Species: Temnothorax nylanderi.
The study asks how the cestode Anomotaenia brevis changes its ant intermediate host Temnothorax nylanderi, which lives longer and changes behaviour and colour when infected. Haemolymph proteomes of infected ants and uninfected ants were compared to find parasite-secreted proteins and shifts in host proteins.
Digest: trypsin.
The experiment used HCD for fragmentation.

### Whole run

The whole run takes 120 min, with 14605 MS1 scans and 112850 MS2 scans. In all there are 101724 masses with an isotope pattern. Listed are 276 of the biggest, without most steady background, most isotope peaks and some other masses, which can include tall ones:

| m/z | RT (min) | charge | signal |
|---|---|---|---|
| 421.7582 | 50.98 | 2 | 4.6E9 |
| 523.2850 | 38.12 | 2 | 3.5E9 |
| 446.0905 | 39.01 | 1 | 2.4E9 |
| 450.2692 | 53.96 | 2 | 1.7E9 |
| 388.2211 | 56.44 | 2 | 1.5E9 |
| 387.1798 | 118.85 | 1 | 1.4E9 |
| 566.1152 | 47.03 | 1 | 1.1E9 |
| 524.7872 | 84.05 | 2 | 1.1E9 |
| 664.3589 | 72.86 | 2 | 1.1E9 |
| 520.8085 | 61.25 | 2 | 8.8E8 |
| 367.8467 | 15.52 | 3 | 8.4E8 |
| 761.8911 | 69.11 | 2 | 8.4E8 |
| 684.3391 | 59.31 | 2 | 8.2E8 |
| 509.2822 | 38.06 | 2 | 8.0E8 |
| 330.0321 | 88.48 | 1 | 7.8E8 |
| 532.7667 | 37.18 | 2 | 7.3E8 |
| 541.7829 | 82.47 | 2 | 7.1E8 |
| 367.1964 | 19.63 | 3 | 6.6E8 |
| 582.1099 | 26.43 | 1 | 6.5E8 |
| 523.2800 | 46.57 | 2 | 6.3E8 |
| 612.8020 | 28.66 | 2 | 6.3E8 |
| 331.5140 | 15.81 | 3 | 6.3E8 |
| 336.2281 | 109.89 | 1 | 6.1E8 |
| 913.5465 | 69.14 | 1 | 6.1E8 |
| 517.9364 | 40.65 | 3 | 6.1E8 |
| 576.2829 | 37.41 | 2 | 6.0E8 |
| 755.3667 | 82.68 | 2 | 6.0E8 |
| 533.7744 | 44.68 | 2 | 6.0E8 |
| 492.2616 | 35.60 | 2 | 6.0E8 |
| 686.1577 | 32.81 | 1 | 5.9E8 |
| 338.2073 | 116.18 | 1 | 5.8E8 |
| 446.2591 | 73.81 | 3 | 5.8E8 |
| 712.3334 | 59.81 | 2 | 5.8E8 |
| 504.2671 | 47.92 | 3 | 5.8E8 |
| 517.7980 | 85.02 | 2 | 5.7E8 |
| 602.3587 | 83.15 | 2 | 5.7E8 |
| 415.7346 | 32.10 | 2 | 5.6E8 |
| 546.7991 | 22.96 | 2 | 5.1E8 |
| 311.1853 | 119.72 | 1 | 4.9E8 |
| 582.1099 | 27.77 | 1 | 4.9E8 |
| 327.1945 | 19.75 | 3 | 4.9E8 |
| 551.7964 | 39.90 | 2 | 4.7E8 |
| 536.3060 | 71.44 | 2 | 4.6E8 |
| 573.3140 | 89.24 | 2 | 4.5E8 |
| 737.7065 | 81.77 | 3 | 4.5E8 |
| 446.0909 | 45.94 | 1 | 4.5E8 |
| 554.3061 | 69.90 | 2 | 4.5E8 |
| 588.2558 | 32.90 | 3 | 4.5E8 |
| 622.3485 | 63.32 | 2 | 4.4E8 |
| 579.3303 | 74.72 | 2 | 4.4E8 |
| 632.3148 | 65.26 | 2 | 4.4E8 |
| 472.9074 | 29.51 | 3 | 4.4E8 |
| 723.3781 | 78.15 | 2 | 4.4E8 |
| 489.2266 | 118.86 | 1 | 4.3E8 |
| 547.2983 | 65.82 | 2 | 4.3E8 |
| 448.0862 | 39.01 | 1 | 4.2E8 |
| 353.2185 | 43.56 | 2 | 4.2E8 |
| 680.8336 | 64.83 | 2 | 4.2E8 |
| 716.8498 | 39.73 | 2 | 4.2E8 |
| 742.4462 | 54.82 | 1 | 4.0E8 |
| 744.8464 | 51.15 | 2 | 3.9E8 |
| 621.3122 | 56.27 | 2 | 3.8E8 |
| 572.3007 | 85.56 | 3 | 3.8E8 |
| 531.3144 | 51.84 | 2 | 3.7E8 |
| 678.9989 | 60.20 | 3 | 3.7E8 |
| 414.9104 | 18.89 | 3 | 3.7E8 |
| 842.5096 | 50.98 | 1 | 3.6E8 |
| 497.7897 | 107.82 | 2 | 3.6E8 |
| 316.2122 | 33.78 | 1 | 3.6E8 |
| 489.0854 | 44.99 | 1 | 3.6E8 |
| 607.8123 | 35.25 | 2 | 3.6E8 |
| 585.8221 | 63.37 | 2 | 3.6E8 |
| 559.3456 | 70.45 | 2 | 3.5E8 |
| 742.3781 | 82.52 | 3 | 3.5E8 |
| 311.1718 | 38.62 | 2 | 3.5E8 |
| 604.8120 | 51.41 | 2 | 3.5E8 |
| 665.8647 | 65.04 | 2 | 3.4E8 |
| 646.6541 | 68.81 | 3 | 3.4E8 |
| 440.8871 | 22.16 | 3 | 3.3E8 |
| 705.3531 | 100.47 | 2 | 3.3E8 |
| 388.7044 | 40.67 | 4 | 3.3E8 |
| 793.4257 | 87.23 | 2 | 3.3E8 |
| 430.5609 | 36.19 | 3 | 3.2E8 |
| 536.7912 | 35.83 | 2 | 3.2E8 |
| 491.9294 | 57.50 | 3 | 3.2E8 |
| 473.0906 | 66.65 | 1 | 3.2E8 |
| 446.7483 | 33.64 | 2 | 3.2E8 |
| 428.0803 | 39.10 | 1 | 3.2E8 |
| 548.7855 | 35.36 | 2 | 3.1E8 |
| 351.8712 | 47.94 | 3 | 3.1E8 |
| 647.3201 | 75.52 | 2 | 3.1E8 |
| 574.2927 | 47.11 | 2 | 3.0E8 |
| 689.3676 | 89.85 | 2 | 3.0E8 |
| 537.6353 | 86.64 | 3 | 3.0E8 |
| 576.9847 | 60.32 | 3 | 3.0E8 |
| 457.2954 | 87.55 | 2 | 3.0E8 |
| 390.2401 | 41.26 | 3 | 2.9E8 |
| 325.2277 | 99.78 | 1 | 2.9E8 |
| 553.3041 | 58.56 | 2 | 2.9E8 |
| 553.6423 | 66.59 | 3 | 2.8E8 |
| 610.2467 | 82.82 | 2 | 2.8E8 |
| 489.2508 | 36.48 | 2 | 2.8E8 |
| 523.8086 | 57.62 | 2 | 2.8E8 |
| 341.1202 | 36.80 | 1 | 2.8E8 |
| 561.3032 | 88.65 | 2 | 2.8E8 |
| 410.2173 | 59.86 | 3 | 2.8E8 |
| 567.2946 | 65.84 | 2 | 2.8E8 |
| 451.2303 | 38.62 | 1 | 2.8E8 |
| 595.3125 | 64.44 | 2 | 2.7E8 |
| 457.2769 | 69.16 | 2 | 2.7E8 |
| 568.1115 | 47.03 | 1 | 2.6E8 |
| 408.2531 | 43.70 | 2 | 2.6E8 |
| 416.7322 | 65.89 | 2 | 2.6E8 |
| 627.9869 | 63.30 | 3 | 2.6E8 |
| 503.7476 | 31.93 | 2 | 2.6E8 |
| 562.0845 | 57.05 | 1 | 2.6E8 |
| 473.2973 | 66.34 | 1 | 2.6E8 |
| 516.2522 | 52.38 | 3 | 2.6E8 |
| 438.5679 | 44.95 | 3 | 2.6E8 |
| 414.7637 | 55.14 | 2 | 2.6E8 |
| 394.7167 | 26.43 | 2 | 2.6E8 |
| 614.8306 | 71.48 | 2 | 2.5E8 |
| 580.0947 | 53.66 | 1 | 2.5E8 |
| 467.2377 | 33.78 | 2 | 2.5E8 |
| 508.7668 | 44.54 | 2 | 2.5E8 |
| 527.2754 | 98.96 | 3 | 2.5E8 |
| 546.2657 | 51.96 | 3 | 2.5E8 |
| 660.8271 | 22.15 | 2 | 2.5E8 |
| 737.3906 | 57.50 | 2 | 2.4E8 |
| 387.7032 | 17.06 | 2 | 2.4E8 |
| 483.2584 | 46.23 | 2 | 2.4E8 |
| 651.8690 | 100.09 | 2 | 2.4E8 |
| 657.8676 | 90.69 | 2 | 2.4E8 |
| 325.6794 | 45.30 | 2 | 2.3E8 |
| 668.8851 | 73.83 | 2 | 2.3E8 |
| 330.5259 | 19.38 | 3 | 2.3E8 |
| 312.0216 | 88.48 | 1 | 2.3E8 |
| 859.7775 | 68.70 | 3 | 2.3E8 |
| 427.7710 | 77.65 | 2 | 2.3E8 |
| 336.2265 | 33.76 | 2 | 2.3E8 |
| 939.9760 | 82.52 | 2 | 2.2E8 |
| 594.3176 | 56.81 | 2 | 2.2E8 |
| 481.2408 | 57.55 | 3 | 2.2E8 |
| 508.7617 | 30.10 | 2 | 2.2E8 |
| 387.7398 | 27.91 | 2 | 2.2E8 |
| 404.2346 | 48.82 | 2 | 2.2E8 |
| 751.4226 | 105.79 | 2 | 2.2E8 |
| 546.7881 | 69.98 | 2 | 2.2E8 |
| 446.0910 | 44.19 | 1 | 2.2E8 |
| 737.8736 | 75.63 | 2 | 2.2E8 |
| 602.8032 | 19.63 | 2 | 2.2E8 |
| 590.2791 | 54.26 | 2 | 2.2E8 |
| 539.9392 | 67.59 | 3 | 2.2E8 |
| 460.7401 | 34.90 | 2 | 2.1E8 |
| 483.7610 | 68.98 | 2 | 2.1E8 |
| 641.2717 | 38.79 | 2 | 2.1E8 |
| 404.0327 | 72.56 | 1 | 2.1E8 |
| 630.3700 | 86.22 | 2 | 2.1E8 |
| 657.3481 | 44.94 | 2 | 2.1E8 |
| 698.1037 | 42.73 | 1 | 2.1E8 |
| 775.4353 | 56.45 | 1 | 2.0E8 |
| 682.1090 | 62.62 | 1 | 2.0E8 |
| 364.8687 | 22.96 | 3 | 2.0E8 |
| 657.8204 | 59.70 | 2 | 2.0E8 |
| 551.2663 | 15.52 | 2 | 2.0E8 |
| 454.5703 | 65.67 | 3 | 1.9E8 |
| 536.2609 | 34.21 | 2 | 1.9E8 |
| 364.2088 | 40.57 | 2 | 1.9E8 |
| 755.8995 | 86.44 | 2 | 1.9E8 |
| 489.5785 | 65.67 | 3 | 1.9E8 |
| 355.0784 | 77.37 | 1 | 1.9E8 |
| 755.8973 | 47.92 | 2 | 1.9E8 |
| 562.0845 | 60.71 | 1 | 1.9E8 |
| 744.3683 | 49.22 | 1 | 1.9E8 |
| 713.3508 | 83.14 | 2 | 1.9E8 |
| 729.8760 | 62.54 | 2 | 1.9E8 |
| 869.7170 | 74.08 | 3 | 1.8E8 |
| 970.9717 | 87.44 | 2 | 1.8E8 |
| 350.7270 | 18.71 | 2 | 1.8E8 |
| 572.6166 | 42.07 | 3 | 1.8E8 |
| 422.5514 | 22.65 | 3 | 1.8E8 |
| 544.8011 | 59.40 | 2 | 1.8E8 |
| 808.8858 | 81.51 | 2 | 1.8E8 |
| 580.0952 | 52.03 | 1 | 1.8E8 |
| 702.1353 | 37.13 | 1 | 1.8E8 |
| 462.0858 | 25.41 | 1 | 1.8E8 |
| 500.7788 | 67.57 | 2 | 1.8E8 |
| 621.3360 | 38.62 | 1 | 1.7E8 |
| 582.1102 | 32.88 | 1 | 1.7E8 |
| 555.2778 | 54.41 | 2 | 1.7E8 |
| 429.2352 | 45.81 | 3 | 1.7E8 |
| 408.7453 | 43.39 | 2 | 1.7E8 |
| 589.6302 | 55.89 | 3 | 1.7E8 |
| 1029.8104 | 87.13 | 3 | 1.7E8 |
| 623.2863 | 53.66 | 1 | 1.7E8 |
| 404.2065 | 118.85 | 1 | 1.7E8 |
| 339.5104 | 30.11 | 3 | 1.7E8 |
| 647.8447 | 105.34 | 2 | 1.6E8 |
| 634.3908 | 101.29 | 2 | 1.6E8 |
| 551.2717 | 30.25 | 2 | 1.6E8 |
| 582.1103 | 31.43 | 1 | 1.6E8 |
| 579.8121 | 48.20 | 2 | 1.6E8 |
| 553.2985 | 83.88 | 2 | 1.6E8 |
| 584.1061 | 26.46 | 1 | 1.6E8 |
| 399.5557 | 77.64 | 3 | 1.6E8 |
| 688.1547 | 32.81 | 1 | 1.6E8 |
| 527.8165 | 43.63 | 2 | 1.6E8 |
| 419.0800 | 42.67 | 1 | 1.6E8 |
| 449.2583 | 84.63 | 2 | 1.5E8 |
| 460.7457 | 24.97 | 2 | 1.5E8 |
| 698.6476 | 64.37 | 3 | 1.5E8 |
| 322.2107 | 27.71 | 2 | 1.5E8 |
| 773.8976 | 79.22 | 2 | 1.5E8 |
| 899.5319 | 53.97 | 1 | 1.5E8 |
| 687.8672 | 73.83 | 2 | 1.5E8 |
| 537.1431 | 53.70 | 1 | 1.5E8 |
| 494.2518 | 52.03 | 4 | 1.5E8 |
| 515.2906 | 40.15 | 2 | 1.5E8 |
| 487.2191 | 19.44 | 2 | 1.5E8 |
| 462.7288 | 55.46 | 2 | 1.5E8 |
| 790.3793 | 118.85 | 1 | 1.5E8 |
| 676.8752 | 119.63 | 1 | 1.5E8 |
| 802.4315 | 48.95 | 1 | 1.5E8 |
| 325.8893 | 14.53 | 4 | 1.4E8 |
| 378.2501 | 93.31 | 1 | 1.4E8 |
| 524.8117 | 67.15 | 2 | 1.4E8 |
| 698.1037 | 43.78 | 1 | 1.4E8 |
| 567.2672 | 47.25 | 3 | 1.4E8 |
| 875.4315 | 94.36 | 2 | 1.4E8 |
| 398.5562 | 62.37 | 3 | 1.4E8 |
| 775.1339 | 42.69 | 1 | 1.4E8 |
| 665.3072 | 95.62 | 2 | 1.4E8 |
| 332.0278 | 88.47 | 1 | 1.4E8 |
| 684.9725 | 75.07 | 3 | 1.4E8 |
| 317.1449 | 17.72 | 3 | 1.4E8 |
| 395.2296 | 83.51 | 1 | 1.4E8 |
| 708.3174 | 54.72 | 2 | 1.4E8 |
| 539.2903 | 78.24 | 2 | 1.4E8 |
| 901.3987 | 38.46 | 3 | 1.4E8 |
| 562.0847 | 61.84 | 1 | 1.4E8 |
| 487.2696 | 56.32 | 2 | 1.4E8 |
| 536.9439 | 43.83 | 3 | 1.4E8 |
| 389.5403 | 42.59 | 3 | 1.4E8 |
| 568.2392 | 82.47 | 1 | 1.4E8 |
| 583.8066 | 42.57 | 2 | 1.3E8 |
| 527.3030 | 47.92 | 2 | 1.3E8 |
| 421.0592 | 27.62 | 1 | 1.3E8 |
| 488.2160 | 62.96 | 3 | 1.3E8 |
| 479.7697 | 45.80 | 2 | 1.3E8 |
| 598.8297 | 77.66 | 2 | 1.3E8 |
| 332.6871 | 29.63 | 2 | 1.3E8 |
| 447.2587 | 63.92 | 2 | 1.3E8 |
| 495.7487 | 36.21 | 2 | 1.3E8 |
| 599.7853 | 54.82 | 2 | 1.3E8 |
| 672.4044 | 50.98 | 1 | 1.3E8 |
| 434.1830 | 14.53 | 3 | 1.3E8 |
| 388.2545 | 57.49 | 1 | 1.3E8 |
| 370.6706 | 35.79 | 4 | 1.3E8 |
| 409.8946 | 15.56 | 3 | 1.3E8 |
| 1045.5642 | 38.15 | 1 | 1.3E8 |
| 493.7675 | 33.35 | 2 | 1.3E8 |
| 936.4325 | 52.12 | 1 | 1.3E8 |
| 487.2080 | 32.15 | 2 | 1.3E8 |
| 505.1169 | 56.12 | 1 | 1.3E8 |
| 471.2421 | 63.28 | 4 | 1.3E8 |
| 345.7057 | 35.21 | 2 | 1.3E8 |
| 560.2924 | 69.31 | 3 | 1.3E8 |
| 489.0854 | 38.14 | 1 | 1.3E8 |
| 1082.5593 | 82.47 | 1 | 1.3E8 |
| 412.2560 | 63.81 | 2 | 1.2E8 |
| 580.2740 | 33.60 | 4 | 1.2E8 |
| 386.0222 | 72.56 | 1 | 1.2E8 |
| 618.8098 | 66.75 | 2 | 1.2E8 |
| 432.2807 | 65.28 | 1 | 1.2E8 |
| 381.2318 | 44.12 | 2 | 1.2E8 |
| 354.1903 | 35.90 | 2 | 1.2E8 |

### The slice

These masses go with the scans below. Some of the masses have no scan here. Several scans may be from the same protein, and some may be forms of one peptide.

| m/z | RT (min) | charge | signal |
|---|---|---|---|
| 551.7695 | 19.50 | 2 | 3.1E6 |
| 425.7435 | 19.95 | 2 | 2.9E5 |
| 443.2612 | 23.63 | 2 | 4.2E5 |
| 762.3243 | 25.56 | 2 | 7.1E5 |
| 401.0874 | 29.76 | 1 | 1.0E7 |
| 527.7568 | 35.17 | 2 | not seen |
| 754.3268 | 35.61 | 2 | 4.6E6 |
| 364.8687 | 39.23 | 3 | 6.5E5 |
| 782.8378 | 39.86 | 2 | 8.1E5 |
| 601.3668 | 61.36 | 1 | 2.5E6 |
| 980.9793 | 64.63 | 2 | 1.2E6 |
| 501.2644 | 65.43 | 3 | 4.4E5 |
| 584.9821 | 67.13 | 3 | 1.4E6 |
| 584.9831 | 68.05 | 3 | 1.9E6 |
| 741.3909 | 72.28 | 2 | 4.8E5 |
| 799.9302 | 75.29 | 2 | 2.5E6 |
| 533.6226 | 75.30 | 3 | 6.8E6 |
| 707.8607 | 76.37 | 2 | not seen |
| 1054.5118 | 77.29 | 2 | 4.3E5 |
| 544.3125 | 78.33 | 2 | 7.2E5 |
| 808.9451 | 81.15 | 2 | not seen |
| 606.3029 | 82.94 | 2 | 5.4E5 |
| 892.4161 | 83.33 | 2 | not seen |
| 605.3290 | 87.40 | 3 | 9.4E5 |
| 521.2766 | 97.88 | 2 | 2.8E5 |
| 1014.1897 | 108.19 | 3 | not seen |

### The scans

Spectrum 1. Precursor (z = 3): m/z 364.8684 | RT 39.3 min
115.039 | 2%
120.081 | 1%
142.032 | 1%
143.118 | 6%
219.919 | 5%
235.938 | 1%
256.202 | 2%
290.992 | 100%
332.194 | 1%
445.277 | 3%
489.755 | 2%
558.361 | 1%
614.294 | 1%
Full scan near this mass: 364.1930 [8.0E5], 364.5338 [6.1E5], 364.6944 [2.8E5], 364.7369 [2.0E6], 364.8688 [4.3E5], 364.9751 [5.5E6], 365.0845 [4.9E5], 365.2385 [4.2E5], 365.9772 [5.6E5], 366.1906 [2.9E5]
Candidates: {"IFREELER with an M+1 precursor": "low"}
From: Uncharacterized protein LOC112453196 isoform X1 (LOC112453196, A0A6J1PJ13, Temnothorax curvispinosus), if the peptide is right
Peak labels: 120.081 = immonium F, 489.755 = y7^2+

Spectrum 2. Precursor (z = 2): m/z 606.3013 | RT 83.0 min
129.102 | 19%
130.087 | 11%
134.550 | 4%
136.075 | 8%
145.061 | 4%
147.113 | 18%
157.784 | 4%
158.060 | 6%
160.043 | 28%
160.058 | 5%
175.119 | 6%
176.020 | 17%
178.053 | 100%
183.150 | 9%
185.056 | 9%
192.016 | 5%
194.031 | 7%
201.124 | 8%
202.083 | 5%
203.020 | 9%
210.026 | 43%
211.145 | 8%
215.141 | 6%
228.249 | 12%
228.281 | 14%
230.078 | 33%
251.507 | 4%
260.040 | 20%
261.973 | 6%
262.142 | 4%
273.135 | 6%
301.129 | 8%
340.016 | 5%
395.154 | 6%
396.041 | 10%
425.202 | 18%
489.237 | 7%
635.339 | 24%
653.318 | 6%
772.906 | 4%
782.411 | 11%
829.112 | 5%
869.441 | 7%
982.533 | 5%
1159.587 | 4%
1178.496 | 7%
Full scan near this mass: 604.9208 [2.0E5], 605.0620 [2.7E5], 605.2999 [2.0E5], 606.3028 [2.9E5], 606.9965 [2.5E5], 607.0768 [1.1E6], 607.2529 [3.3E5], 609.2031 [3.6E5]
Candidates: {"DNLSFPIYDK": "very high"}
From: CAAX prenyl protease (LOC112466057, A0A6J1R3S4, Temnothorax curvispinosus)
Peak labels: 129.102 = y1-H2O, 130.087 = y1-NH3, 136.075 = immonium Y, 147.113 = y1, 202.083 = a2, 230.078 = b2, 262.142 = y2, 425.202 = y3, 489.237 = int. PIYD, 635.339 = y5, 782.411 = y6, 869.441 = y7, 982.533 = y8

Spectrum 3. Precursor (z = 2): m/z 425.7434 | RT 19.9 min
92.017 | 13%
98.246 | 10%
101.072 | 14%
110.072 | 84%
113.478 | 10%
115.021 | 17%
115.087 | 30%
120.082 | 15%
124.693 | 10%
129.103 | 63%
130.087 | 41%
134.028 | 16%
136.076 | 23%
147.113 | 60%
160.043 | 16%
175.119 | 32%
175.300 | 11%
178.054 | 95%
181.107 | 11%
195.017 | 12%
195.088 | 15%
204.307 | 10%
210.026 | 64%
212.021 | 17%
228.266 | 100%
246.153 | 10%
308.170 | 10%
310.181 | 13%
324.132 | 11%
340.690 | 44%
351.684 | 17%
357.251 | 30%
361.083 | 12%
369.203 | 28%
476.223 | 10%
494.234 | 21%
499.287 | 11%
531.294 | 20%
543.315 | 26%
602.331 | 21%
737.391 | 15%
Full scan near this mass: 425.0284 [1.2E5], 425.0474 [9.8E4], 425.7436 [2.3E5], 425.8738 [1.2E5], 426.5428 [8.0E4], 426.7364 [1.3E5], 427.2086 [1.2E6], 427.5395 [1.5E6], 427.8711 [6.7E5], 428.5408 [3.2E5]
Candidates: {"LGHGEPLK": "high"}
From: CAAX prenyl protease (LOC112466057, A0A6J1R3S4, Temnothorax curvispinosus)
Peak labels: 110.072 = immonium H, 129.103 = y1-H2O, 130.087 = y1-NH3, 147.113 = y1, 308.170 = b3, 324.132 = int. HGE, 340.690 = y6^2+, 357.251 = y3, 369.203 = y7^2+, 476.223 = b5-H2O, 494.234 = b5, 543.315 = y5, 737.391 = y7

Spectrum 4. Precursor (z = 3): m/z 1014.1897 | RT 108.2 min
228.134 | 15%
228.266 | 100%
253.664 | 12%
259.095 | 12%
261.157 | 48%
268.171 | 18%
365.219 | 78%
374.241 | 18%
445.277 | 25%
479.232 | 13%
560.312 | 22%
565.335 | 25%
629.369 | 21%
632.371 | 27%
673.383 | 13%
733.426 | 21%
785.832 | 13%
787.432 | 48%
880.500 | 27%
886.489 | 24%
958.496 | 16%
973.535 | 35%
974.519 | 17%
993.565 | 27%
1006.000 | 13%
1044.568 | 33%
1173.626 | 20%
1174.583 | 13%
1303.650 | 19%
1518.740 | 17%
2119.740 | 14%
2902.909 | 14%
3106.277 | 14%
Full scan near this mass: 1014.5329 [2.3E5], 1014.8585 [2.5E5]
Candidates: {"TVPPAVPGITFLSGGQSEEEASVNLDAINK": "high"}
From: Structure-specific endonuclease subunit SLX1 homolog (DBV15_02247, A0A4S2KTV7, Temnothorax longispinosus)
Peak labels: 261.157 = y2, 365.219 = int. VPPA, 374.241 = y3, 445.277 = y4, 560.312 = y5, 565.335 = b6, 629.369 = int. PGITFL, 673.383 = y6, 787.432 = y7, 886.489 = y8, 973.535 = y9, 1044.568 = y10, 1173.626 = y11, 1518.740 = y14

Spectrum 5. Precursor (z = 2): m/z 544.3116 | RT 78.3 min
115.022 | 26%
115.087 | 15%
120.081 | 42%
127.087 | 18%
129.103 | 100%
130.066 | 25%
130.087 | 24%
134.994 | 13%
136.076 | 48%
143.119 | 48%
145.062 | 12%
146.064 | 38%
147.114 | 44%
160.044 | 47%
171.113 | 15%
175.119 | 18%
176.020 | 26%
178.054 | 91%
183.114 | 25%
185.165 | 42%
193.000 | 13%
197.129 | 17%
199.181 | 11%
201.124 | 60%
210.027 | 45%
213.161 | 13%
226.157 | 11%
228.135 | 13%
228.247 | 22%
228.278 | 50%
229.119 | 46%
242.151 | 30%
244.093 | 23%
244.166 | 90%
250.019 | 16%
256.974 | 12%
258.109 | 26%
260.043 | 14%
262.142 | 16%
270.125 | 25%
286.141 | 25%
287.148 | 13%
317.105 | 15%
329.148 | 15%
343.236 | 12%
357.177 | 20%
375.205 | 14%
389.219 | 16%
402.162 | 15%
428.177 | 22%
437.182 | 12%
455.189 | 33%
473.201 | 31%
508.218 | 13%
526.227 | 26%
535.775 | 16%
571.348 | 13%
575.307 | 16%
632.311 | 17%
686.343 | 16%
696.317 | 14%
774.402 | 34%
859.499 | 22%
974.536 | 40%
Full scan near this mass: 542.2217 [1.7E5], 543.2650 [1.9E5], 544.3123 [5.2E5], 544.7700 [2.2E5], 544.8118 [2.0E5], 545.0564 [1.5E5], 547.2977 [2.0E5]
Candidates: {"IDGALQFVPK": "very high"}
From: Uncharacterized protein LOC112453196 isoform X1 (LOC112453196, A0A6J1PJ13, Temnothorax curvispinosus)
Peak labels: 120.081 = immonium F, 129.103 = y1-H2O, 130.087 = y1-NH3, 147.114 = y1, 201.124 = a2, 226.157 = y2-H2O, 229.119 = b2, 242.151 = int. GAL, 244.093 = int. DGA, 244.166 = y2, 286.141 = b3, 343.236 = y3, 357.177 = b4, 375.205 = int. QFV, 389.219 = int. LQF, 859.499 = y8, 974.536 = y9

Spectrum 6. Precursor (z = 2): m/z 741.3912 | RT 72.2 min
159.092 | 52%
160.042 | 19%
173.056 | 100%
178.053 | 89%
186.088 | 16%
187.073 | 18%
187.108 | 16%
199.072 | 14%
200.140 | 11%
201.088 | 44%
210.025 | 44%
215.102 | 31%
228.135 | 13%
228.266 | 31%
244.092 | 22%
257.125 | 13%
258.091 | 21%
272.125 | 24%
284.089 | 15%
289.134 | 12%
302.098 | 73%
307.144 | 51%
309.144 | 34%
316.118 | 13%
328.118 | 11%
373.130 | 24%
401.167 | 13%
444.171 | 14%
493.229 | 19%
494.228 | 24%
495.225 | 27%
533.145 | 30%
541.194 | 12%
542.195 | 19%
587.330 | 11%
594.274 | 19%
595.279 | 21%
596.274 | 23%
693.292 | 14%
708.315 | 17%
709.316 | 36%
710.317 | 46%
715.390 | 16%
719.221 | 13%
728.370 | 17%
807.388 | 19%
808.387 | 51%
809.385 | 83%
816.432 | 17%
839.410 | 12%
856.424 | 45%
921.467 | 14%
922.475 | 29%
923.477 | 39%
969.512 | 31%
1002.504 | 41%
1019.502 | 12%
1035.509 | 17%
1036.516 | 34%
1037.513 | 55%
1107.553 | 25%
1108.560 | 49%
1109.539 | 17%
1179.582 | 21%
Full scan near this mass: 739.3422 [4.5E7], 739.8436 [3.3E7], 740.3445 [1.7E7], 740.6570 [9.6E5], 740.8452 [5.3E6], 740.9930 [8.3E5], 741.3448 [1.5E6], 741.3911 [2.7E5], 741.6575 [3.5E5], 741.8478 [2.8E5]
Candidates: {"GVENLIQVENPNR": "high"}
From: 28 kDa heat- and acid-stable phosphoprotein-like (LOC112463965, A0A6J1QX66, Temnothorax curvispinosus)
Peak labels: 728.370 = y6, 839.410 = y7-NH3, 856.424 = y7, 969.512 = y8

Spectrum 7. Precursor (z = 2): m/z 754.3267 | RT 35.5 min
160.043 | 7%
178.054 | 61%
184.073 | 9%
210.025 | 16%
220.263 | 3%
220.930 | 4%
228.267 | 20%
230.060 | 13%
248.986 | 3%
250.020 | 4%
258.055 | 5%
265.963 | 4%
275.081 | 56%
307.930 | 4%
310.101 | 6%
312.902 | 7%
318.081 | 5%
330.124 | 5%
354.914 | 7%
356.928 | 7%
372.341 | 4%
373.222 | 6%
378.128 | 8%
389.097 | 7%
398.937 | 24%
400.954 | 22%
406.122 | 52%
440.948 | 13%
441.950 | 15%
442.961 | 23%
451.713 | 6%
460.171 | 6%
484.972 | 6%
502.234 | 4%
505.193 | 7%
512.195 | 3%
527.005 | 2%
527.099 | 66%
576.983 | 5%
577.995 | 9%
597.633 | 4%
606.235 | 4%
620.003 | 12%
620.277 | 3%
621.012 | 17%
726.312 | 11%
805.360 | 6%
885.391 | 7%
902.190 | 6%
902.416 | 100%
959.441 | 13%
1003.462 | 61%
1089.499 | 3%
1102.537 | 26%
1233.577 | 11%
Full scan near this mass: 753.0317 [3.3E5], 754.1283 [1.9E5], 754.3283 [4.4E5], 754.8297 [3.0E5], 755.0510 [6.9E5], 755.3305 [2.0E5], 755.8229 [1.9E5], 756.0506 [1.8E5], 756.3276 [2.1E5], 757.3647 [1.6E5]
Candidates: {"C(+57.02)NMVTPGQSC(+57.02)PTR": "very high"}
From: Structure-specific endonuclease subunit SLX1 homolog (DBV15_02247, A0A4S2KTV7, Temnothorax longispinosus)
Peak labels: 258.055 = b2-NH3, 275.081 = b2, 373.222 = y3, 378.128 = a3, 389.097 = b3-NH3, 406.122 = b3, 451.713 = y8^2+, 502.234 = y9^2+, 505.193 = b4, 606.235 = b5, 620.277 = y5, 805.360 = y7, 885.391 = y8-NH3, 902.416 = y8, 1003.462 = y9, 1102.537 = y10, 1233.577 = y11

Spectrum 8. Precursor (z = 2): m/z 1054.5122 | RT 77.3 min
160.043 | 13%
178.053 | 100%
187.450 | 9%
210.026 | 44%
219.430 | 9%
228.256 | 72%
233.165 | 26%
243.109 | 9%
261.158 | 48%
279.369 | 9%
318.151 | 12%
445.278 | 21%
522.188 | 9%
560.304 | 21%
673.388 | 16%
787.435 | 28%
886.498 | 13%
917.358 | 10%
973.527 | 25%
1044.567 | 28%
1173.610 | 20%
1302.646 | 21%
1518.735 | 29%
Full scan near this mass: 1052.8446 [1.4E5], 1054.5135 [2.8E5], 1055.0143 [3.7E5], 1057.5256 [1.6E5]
Relative to scan 4, the neutral mass is about 932.54 Da lighter. Recurring here: that scan's y5, y6, y7, y8, y9, y10, y11 and y14.
Candidates: {"FLSGGQSEEEASVNLDAINK": "very high"}
From: Structure-specific endonuclease subunit SLX1 homolog (DBV15_02247, A0A4S2KTV7, Temnothorax longispinosus)
Peak labels: 233.165 = a2, 243.109 = int. GGQ, 261.158 = b2, 445.278 = y4, 560.304 = y5, 673.388 = y6, 787.435 = y7, 886.498 = y8, 973.527 = y9, 1044.567 = y10, 1173.610 = y11, 1302.646 = y12, 1518.735 = y14

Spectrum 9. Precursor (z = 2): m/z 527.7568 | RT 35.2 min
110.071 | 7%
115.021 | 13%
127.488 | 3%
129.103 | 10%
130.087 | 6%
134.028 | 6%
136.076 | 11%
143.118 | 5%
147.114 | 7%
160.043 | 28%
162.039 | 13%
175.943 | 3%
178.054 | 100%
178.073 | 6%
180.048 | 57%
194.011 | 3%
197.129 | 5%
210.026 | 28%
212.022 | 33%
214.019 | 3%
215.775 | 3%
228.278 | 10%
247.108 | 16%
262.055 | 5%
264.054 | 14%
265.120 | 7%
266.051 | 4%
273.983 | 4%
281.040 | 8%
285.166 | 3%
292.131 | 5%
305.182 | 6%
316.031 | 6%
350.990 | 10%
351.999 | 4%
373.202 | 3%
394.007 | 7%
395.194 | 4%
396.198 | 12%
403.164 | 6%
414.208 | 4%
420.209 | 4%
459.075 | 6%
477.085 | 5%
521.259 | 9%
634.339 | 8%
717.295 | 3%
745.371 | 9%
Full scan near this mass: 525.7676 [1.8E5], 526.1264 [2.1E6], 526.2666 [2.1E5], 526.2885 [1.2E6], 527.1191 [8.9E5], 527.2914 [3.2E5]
Candidates: {"EYQLTDSAK": "high"}
From: Guanine nucleotide-binding protein subunit alpha (DBV15_06422, A0A4S2KNY8, Temnothorax longispinosus)
Peak labels: 129.103 = y1-H2O, 130.087 = y1-NH3, 136.076 = immonium Y, 147.114 = y1, 265.120 = a2, 305.182 = y3, 403.164 = b3-H2O, 420.209 = y4, 521.259 = y5, 634.339 = y6, 745.371 = y7-NH3

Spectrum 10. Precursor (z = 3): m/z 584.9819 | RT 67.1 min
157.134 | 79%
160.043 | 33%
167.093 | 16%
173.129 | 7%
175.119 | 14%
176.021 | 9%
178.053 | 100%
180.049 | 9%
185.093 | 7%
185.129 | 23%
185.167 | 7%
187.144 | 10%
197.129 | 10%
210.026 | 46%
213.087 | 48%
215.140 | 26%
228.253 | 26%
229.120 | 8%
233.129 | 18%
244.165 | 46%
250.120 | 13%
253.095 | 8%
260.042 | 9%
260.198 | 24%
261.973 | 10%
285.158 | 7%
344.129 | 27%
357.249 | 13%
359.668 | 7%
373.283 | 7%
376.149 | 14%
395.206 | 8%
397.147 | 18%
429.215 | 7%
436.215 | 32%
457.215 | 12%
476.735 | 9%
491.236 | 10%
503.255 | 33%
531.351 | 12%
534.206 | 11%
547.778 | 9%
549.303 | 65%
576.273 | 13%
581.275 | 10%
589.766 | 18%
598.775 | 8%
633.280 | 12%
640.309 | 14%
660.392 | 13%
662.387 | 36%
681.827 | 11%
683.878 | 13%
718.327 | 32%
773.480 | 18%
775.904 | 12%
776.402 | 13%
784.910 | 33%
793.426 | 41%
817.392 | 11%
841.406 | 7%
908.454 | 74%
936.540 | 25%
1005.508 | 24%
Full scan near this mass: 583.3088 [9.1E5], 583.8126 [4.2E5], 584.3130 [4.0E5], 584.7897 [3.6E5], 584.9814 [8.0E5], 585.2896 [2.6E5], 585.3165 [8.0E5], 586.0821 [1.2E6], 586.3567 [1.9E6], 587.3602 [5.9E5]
Candidates: {"ALSDH(+57.02)HVYLEGTLLK": "low", "ALSDHH(+57.02)VYLEGTLLK": "very low"}
From: Structure-specific endonuclease subunit SLX1 homolog (DBV15_02247, A0A4S2KTV7, Temnothorax longispinosus), if the peptide is right
Peak labels, taking the likeliest candidate: 157.134 = a2, 185.129 = b2, 187.144 = y3^2+, 244.165 = a3, 260.198 = y2, 359.668 = b6^2+, 373.283 = y3, 397.147 = int. SDH(+57.02), 531.351 = y5, 534.206 = int. SDH(+57.02)H, 581.275 = b5, 640.309 = b11^2+, 660.392 = y6, 681.827 = b12-H2O^2+, 683.878 = y11^2+, 718.327 = b6, 773.480 = y7, 775.904 = y13-H2O^2+, 776.402 = y13-NH3^2+, 784.910 = y13^2+, 817.392 = b7, 936.540 = y8

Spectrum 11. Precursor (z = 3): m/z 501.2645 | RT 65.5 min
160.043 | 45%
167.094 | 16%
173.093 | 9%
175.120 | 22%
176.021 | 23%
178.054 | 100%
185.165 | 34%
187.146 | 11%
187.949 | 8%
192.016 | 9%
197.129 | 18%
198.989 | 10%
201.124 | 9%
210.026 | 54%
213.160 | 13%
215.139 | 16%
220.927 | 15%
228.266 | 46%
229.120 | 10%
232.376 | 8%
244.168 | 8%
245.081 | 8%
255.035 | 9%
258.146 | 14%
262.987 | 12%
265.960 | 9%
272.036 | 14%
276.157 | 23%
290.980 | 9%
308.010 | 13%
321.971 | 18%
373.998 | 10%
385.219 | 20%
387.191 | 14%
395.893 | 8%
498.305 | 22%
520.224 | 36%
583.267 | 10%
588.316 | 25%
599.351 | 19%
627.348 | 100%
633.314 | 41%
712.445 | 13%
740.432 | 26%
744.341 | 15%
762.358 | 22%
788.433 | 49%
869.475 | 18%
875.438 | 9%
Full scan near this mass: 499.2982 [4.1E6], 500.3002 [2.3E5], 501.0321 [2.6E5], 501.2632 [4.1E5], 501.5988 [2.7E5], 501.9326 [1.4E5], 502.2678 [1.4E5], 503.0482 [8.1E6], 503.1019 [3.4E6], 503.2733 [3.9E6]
Candidates: {"IRDLELELDEEK": "very high"}
From: Paramyosin (LOC112464045, A0A6J1QVF6, Temnothorax curvispinosus)
Peak labels: 258.146 = y2-H2O, 276.157 = y2, 385.219 = b3, 387.191 = y3-H2O, 498.305 = b4, 520.224 = y4, 599.351 = a5, 627.348 = b5, 633.314 = y5, 740.432 = b6, 744.341 = y6-H2O, 762.358 = y6, 869.475 = b7, 875.438 = y7

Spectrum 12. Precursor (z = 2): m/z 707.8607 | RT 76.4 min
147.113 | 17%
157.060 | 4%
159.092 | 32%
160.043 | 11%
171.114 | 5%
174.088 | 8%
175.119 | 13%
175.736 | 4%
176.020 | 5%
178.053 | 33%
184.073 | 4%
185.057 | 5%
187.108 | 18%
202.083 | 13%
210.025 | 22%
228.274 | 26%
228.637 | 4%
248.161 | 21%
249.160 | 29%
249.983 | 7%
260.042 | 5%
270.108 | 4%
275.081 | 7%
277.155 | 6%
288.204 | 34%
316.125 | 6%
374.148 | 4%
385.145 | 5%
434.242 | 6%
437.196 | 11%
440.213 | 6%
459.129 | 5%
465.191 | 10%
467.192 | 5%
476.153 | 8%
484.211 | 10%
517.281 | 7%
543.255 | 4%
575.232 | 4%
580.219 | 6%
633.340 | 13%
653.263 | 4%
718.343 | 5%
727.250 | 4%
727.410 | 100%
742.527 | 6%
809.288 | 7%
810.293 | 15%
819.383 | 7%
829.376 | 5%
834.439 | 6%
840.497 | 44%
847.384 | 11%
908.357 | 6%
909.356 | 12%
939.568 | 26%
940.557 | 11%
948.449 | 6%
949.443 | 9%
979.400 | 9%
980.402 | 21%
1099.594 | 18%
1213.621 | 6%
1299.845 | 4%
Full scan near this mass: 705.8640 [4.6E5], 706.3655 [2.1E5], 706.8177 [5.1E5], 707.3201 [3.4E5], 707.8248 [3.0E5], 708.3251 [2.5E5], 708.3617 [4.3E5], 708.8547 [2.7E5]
Candidates: {"NSNC(+57.02)VLPINDIR": "very high"}
From: Uncharacterized protein LOC112453196 isoform X1 (LOC112453196, A0A6J1PJ13, Temnothorax curvispinosus)
Peak labels: 174.088 = a2, 175.119 = y1, 184.073 = b2-H2O, 185.057 = b2-NH3, 202.083 = b2, 288.204 = y2, 316.125 = b3, 374.148 = int. NC(+57.02)V, 440.213 = int. PIND, 459.129 = b4-NH3, 476.153 = b4, 517.281 = y4, 575.232 = b5, 727.410 = y6, 840.497 = y7, 939.568 = y8, 1099.594 = y9, 1213.621 = y10

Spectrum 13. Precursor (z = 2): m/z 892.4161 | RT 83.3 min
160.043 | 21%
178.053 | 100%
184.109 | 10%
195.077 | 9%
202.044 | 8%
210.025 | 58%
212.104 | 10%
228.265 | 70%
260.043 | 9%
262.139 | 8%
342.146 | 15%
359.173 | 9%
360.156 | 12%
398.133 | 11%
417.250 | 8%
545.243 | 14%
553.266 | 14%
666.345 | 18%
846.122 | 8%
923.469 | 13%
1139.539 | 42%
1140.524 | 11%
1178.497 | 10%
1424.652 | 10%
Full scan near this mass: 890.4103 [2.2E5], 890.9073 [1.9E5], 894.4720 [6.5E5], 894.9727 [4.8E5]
Candidates: {"NPFDAVTDQELDQYK with an M+1 precursor": "high"}
From: Uncharacterized protein LOC112453196 isoform X1 (LOC112453196, A0A6J1PJ13, Temnothorax curvispinosus)
Peak labels: 184.109 = a2, 195.077 = b2-NH3, 212.104 = b2, 342.146 = b3-NH3, 359.173 = b3, 360.156 = int. PFD, 545.243 = b5, 553.266 = y4, 666.345 = y5, 923.469 = y7, 1139.539 = y9, 1424.652 = y12

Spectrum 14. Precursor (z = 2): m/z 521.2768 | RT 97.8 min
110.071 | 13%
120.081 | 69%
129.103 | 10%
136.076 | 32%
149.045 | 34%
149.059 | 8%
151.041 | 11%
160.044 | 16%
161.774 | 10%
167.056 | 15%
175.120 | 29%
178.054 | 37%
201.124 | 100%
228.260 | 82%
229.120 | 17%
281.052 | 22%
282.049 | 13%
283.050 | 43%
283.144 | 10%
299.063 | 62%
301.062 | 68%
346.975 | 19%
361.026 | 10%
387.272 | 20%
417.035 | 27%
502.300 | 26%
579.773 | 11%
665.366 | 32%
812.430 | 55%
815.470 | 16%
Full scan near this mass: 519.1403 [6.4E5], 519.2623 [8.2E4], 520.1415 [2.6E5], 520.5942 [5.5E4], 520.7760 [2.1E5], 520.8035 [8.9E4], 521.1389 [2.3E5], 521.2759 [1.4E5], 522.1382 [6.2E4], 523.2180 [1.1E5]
Candidates: {"DIFYDLVR with an M+1 precursor": "very high"}
From: small monomeric GTPase (LOC112457520, A0A6J1Q435, Temnothorax curvispinosus)
Peak labels: 120.081 = immonium F, 136.076 = immonium Y, 175.120 = y1, 201.124 = a2, 229.120 = b2, 387.272 = y3, 502.300 = y4, 665.366 = y5, 812.430 = y6

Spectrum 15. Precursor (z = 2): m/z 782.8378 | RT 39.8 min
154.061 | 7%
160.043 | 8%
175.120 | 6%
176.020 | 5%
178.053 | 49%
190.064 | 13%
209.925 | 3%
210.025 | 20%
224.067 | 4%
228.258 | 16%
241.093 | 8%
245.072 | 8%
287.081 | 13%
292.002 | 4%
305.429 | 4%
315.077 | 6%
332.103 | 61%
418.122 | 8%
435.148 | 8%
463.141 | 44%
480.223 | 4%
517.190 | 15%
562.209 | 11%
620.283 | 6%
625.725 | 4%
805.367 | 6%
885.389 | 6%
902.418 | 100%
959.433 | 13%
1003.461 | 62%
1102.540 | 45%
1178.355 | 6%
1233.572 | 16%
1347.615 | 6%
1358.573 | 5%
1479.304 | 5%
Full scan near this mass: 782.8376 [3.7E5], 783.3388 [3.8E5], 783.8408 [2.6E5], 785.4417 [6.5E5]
Compared with scan 7, the neutral mass is about 57.02 Da heavier. Recurring here: that scan's y5, y7, y8, y9, y10 and y11. Shifted by that mass: scan 7's b2 to 332.103, b3 to 463.141, b4 to 562.209.
Candidates: {"(+57.02)-C(+57.02)NMVTPGQSC(+57.02)PTR": "high"}
From: Structure-specific endonuclease subunit SLX1 homolog (DBV15_02247, A0A4S2KTV7, Temnothorax longispinosus)
Peak labels: 175.120 = y1, 190.064 = a1, 315.077 = b2-NH3, 332.103 = b2, 435.148 = a3, 463.141 = b3, 562.209 = b4, 620.283 = y5, 805.367 = y7, 885.389 = y8-NH3, 902.418 = y8, 1003.461 = y9, 1102.540 = y10, 1233.572 = y11, 1347.615 = y12

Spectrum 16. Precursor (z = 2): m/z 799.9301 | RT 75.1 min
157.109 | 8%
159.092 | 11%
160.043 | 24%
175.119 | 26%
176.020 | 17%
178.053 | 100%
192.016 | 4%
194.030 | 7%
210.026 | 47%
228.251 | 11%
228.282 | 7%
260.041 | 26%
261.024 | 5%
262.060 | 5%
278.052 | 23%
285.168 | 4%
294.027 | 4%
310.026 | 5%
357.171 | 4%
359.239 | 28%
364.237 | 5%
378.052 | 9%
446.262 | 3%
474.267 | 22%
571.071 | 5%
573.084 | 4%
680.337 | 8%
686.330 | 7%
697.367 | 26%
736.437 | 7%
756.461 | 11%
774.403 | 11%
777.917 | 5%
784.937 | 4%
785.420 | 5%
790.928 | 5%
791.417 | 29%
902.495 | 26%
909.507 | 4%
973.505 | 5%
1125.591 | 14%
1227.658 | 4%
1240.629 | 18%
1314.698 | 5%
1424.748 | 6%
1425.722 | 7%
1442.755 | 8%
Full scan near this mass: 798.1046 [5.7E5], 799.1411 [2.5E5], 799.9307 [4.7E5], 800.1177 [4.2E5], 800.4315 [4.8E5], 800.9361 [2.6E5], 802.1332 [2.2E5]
Candidates: {"RQSEVPELSVTTPR": "high"}
From: Uncharacterized protein LOC112467821 (LOC112467821, A0A6J1RDU4, Temnothorax curvispinosus)
Peak labels: 157.109 = y1-H2O, 175.119 = y1, 285.168 = b2, 474.267 = y4, 680.337 = b6-NH3, 697.367 = b6, 790.928 = precursor-H2O^2+, 791.417 = precursor-NH3^2+, 902.495 = y8, 1125.591 = b10, 1227.658 = y11, 1314.698 = y12, 1424.748 = b13, 1425.722 = y13-NH3, 1442.755 = y13

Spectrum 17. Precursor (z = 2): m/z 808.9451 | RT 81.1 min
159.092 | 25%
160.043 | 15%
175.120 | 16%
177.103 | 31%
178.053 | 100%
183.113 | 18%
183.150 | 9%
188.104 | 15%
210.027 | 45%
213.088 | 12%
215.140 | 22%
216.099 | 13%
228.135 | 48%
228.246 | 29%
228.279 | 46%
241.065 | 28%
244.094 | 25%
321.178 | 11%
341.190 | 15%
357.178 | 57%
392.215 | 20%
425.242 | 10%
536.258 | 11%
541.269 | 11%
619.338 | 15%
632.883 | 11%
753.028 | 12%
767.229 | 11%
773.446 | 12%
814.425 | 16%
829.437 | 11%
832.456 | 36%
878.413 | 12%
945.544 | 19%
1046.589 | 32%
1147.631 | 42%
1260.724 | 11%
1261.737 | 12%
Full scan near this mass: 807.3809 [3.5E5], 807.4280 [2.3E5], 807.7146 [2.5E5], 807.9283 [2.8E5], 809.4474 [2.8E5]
Candidates: {"INELTTINVNIASSK": "very high"}
From: Paramyosin (LOC112464045, A0A6J1QVF6, Temnothorax curvispinosus)
Peak labels: 228.135 = b2, 321.178 = y3, 357.178 = b3, 392.215 = y4, 619.338 = y6, 832.456 = y8, 945.544 = y9, 1046.589 = y10, 1147.631 = y11, 1260.724 = y12, 1261.737 = y12 M+1

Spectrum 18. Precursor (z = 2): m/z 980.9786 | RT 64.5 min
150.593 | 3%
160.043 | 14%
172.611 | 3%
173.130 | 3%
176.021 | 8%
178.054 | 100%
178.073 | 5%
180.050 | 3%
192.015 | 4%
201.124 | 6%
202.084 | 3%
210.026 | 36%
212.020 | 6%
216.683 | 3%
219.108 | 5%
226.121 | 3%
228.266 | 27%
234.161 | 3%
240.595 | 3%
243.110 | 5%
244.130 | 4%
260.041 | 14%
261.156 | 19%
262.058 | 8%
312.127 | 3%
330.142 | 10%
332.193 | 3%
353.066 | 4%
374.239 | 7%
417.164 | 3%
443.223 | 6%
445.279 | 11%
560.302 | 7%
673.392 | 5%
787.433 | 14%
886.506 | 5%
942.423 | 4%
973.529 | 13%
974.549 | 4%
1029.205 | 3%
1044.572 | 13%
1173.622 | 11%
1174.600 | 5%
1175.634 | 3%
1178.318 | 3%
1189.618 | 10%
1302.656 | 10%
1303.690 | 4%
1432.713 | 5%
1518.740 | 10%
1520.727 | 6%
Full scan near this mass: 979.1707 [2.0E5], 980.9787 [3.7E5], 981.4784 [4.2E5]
Relative to scan 8, the neutral mass is about 147.07 Da lighter. Shared peaks include that scan's y6, y7, y8, y9, y10, y11, y12 and y14.
Candidates: {"LSGGQSEEEASVNLDAINK": "very high"}
From: Structure-specific endonuclease subunit SLX1 homolog (DBV15_02247, A0A4S2KTV7, Temnothorax longispinosus)
Peak labels: 173.130 = a2, 201.124 = b2, 202.084 = int. SGG, 243.110 = int. GGQ, 244.130 = y2-NH3, 261.156 = y2, 330.142 = int. SGGQ, 374.239 = y3, 417.164 = int. EEAS, 443.223 = b5, 445.279 = y4, 560.302 = y5, 673.392 = y6, 787.433 = y7, 886.506 = y8, 973.529 = y9, 1044.572 = y10, 1173.622 = y11, 1302.656 = y12, 1518.740 = y14

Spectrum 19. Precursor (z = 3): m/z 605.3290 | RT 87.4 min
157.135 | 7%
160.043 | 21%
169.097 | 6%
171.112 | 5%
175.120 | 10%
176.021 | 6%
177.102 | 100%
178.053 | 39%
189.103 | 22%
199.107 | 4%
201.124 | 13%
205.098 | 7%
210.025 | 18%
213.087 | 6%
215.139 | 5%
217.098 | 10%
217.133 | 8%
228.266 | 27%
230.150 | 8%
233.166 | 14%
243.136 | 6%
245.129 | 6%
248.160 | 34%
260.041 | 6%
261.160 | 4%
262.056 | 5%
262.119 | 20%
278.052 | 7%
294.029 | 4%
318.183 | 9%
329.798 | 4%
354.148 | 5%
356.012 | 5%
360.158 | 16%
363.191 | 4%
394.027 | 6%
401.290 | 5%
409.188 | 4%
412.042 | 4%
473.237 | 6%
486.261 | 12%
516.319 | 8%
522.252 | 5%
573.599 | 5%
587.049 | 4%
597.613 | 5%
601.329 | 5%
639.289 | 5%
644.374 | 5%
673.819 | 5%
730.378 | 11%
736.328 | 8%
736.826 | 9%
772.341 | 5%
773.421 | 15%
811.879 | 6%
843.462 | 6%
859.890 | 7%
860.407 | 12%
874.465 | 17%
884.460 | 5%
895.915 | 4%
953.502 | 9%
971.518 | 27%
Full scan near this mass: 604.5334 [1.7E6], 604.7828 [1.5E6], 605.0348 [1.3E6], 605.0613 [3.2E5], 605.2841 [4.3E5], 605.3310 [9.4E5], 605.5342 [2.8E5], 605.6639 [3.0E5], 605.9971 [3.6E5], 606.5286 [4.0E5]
Candidates: {"IEKPDFLPTEQDILR": "very high"}
From: Guanine nucleotide-binding protein subunit alpha (DBV15_06422, A0A4S2KNY8, Temnothorax longispinosus)
Peak labels: 175.120 = y1, 215.139 = a2, 243.136 = b2, 401.290 = y3, 486.261 = y8^2+, 516.319 = y4, 644.374 = y5, 730.378 = b6, 773.421 = y6, 843.462 = b7, 874.465 = y7, 953.502 = y8-H2O, 971.518 = y8

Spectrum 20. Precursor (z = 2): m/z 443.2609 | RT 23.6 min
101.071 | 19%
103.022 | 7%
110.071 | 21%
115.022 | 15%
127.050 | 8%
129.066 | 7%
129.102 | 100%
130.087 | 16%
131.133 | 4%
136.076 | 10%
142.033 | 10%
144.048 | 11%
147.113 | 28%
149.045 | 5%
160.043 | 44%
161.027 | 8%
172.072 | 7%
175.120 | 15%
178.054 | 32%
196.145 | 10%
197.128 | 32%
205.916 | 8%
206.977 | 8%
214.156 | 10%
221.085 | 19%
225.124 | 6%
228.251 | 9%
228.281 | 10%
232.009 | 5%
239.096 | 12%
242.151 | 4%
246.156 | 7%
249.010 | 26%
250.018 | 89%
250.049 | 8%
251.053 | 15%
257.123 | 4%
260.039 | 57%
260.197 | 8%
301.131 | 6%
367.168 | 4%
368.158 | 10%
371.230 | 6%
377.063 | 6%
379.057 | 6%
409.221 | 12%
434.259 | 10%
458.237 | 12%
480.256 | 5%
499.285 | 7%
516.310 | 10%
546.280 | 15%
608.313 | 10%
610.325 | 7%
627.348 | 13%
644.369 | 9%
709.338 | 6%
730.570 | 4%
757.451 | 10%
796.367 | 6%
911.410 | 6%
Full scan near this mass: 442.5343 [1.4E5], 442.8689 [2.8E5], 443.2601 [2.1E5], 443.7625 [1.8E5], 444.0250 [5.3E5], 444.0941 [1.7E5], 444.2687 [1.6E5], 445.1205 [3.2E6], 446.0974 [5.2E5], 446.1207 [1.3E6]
Candidates: {"QLQQQIK": "moderate", "QLQQQLK": "very low"}
From: Uncharacterized protein LOC112453196 isoform X1 (LOC112453196, A0A6J1PJ13, Temnothorax curvispinosus)
Peak labels, taking the likeliest candidate: 101.071 = a1, 129.102 = y1-H2O, 130.087 = y1-NH3, 147.113 = y1, 214.156 = a2, 225.124 = b2-NH3, 242.151 = b2, 260.197 = y2, 371.230 = y3-NH3, 434.259 = precursor-H2O^2+, 480.256 = b4-H2O, 499.285 = y4-NH3, 516.310 = y4, 608.313 = b5-H2O, 627.348 = y5-NH3, 644.369 = y5, 757.451 = y6

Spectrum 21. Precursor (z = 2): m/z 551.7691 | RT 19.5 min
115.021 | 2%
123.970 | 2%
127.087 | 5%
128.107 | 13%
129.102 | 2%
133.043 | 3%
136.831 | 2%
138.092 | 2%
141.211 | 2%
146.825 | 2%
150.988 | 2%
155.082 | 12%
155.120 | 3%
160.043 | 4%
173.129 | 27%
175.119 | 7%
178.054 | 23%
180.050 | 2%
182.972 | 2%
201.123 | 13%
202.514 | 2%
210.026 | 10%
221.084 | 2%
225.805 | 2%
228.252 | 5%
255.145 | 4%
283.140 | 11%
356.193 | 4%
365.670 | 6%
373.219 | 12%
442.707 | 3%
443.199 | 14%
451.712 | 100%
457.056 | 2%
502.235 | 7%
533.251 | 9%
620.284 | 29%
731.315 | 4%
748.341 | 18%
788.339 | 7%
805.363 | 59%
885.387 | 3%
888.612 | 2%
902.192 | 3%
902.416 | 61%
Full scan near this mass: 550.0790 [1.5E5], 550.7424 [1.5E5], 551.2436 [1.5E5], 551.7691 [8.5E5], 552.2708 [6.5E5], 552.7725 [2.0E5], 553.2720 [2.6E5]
Relative to scan 7, this peptide measures about 405.12 Da lighter. The peaks in common include that scan's y3, y5, y7, y8, y8^2+ and y9^2+. Shifted by that mass: that scan's b5 to 201.123 (b2 here).
Candidates: {"VTPGQSC(+57.02)PTR": "very high"}
From: Structure-specific endonuclease subunit SLX1 homolog (DBV15_02247, A0A4S2KTV7, Temnothorax longispinosus)
Peak labels: 127.087 = int. PG-CO, 133.043 = immonium C(cam), 155.082 = int. PG, 173.129 = a2, 175.119 = y1, 201.123 = b2, 283.140 = int. PGQ, 356.193 = y3-NH3, 365.670 = y6-H2O^2+, 373.219 = y3, 442.707 = y8-H2O^2+, 443.199 = y8-NH3^2+, 451.712 = y8^2+, 502.235 = y9^2+, 533.251 = y4, 620.284 = y5, 731.315 = y6-NH3, 748.341 = y6, 788.339 = y7-NH3, 805.363 = y7, 885.387 = y8-NH3, 902.416 = y8

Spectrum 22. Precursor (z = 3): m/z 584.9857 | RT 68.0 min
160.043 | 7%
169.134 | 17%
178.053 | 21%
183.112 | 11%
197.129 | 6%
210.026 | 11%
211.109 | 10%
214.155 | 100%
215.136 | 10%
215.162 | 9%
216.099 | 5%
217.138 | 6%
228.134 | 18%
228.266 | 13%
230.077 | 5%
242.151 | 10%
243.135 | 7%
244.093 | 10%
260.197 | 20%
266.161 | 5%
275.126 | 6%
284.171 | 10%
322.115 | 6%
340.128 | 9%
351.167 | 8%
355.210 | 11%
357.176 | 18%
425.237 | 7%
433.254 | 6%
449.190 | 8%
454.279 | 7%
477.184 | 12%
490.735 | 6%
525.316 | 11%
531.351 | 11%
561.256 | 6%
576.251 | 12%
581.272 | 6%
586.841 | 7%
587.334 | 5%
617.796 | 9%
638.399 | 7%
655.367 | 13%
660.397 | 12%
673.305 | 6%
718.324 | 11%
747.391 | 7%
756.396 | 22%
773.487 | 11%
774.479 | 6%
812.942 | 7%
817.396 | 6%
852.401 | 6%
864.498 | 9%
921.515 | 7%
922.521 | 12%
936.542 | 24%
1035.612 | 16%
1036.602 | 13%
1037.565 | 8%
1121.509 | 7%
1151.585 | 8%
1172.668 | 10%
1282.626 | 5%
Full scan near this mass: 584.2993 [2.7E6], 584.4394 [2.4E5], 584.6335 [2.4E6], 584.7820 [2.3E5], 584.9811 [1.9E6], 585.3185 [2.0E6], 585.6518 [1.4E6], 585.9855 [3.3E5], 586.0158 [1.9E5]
Candidates: {"(+57.02)-ALSDHHVYLEGTLLK": "high"}
From: Structure-specific endonuclease subunit SLX1 homolog (DBV15_02247, A0A4S2KTV7, Temnothorax longispinosus)
Peak labels: 214.155 = a2, 242.151 = b2, 243.135 = int. LE, 260.197 = y2, 275.126 = int. HH, 322.115 = int. SDH-H2O, 340.128 = int. SDH, 477.184 = int. SDHH, 490.735 = b8^2+, 531.351 = y5, 581.272 = b5, 586.841 = y10^2+, 655.367 = y11^2+, 660.397 = y6, 718.324 = b6, 747.391 = y13-H2O^2+, 756.396 = y13^2+, 773.487 = y7, 812.942 = y14^2+, 817.396 = b7, 936.542 = y8, 1035.612 = y9, 1172.668 = y10

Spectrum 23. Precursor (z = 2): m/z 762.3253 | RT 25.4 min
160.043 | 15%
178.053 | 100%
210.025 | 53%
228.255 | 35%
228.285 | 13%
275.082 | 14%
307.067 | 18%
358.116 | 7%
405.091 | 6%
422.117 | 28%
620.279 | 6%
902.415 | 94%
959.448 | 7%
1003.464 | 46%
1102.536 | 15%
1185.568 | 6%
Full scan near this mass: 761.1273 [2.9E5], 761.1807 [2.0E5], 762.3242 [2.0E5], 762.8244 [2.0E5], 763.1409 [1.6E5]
Against scan 7, the neutral mass is about 16.00 Da heavier. Shared peaks include that scan's b2, y5, y8, y9 and y10. Moved by the same mass: scan 7's b3 to 422.117.
Candidates: {"C(+57.02)NM(+15.99)VTPGQSC(+57.02)PTR": "high"}
From: Structure-specific endonuclease subunit SLX1 homolog (DBV15_02247, A0A4S2KTV7, Temnothorax longispinosus)
Peak labels: 275.082 = b2, 358.116 = b3-CH4SO, 405.091 = b3-NH3, 422.117 = b3, 620.279 = y5, 902.415 = y8, 1003.464 = y9, 1102.536 = y10, 1185.568 = y11-CH4SO

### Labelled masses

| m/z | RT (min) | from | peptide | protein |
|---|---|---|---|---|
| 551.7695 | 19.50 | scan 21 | VTPGQSC(+57.02)PTR | Structure-specific endonuclease subunit SLX1 homolog (A0A4S2KTV7) |
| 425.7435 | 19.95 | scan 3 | LGHGEPLK | CAAX prenyl protease (A0A6J1R3S4) |
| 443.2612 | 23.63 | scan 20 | QLQQQIK (I or L uncertain) | Uncharacterized protein LOC112453196 isoform X1 (A0A6J1PJ13) |
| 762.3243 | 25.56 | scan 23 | C(+57.02)NM(+15.99)VTPGQSC(+57.02)PTR | Structure-specific endonuclease subunit SLX1 homolog (A0A4S2KTV7) |
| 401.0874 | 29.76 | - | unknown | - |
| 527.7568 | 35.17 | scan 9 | EYQLTDSAK | Guanine nucleotide-binding protein subunit alpha (A0A4S2KNY8) |
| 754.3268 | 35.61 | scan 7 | C(+57.02)NMVTPGQSC(+57.02)PTR | Structure-specific endonuclease subunit SLX1 homolog (A0A4S2KTV7) |
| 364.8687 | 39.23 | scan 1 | IFREELER with an M+1 precursor (uncertain) | Uncharacterized protein LOC112453196 isoform X1 (A0A6J1PJ13), if the peptide is right |
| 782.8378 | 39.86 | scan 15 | (+57.02)-C(+57.02)NMVTPGQSC(+57.02)PTR | Structure-specific endonuclease subunit SLX1 homolog (A0A4S2KTV7) |
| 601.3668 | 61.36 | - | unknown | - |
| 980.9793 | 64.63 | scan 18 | LSGGQSEEEASVNLDAINK | Structure-specific endonuclease subunit SLX1 homolog (A0A4S2KTV7) |
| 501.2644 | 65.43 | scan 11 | IRDLELELDEEK | Paramyosin (A0A6J1QVF6) |
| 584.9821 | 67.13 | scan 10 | ALSDH(+57.02)HVYLEGTLLK (uncertain) | Structure-specific endonuclease subunit SLX1 homolog (A0A4S2KTV7), if the peptide is right |
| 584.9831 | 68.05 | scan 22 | (+57.02)-ALSDHHVYLEGTLLK | Structure-specific endonuclease subunit SLX1 homolog (A0A4S2KTV7) |
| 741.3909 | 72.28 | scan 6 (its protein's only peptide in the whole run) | GVENLIQVENPNR | 28 kDa heat- and acid-stable phosphoprotein-like (A0A6J1QX66) (rests on one peptide) |
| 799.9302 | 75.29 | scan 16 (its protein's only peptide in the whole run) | RQSEVPELSVTTPR | Uncharacterized protein LOC112467821 (A0A6J1RDU4) (rests on one peptide) |
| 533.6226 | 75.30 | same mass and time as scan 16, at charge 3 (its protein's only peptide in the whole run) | RQSEVPELSVTTPR | Uncharacterized protein LOC112467821 (A0A6J1RDU4) (rests on one peptide) |
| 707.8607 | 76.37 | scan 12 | NSNC(+57.02)VLPINDIR | Uncharacterized protein LOC112453196 isoform X1 (A0A6J1PJ13) |
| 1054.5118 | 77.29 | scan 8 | FLSGGQSEEEASVNLDAINK | Structure-specific endonuclease subunit SLX1 homolog (A0A4S2KTV7) |
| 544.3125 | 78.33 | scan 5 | IDGALQFVPK | Uncharacterized protein LOC112453196 isoform X1 (A0A6J1PJ13) |
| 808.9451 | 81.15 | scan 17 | INELTTINVNIASSK | Paramyosin (A0A6J1QVF6) |
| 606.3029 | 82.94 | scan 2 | DNLSFPIYDK | CAAX prenyl protease (A0A6J1R3S4) |
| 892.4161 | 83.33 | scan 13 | NPFDAVTDQELDQYK with an M+1 precursor | Uncharacterized protein LOC112453196 isoform X1 (A0A6J1PJ13) |
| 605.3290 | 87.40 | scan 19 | IEKPDFLPTEQDILR | Guanine nucleotide-binding protein subunit alpha (A0A4S2KNY8) |
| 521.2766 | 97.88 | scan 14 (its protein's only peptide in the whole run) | DIFYDLVR with an M+1 precursor | small monomeric GTPase (A0A6J1Q435) (rests on one peptide) |
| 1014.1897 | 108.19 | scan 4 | TVPPAVPGITFLSGGQSEEEASVNLDAINK | Structure-specific endonuclease subunit SLX1 homolog (A0A4S2KTV7) |

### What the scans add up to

- Scans 2 and 3: 2 peptides of CAAX prenyl protease (LOC112466057, A0A6J1R3S4, Temnothorax curvispinosus). These scans cover residues 395-402 and 411-420 of its 443 residues.
- Scans 4, 7, 8, 15, 18, 21, 22 and 23: 6 peptides of Structure-specific endonuclease subunit SLX1 homolog (DBV15_02247, A0A4S2KTV7, Temnothorax longispinosus). These scans cover residues 222-249 and 266-295 of its 653 residues. Scan 10 may belong here too.
- Scans 5, 12, 13 and 20: 4 peptides of Uncharacterized protein LOC112453196 isoform X1 (LOC112453196, A0A6J1PJ13, Temnothorax curvispinosus). These scans cover residues 100-111, 478-487, 496-502 and 571-585 of its 1537 residues. Scan 1 may belong here too.
- Scans 9 and 19: 2 peptides of Guanine nucleotide-binding protein subunit alpha (DBV15_06422, A0A4S2KNY8, Temnothorax longispinosus). These scans cover residues 144-152 and 204-218 of its 432 residues.
- Scans 11 and 17: 2 peptides of Paramyosin (LOC112464045, A0A6J1QVF6, Temnothorax curvispinosus). These scans cover residues 641-655 and 747-758 of its 876 residues.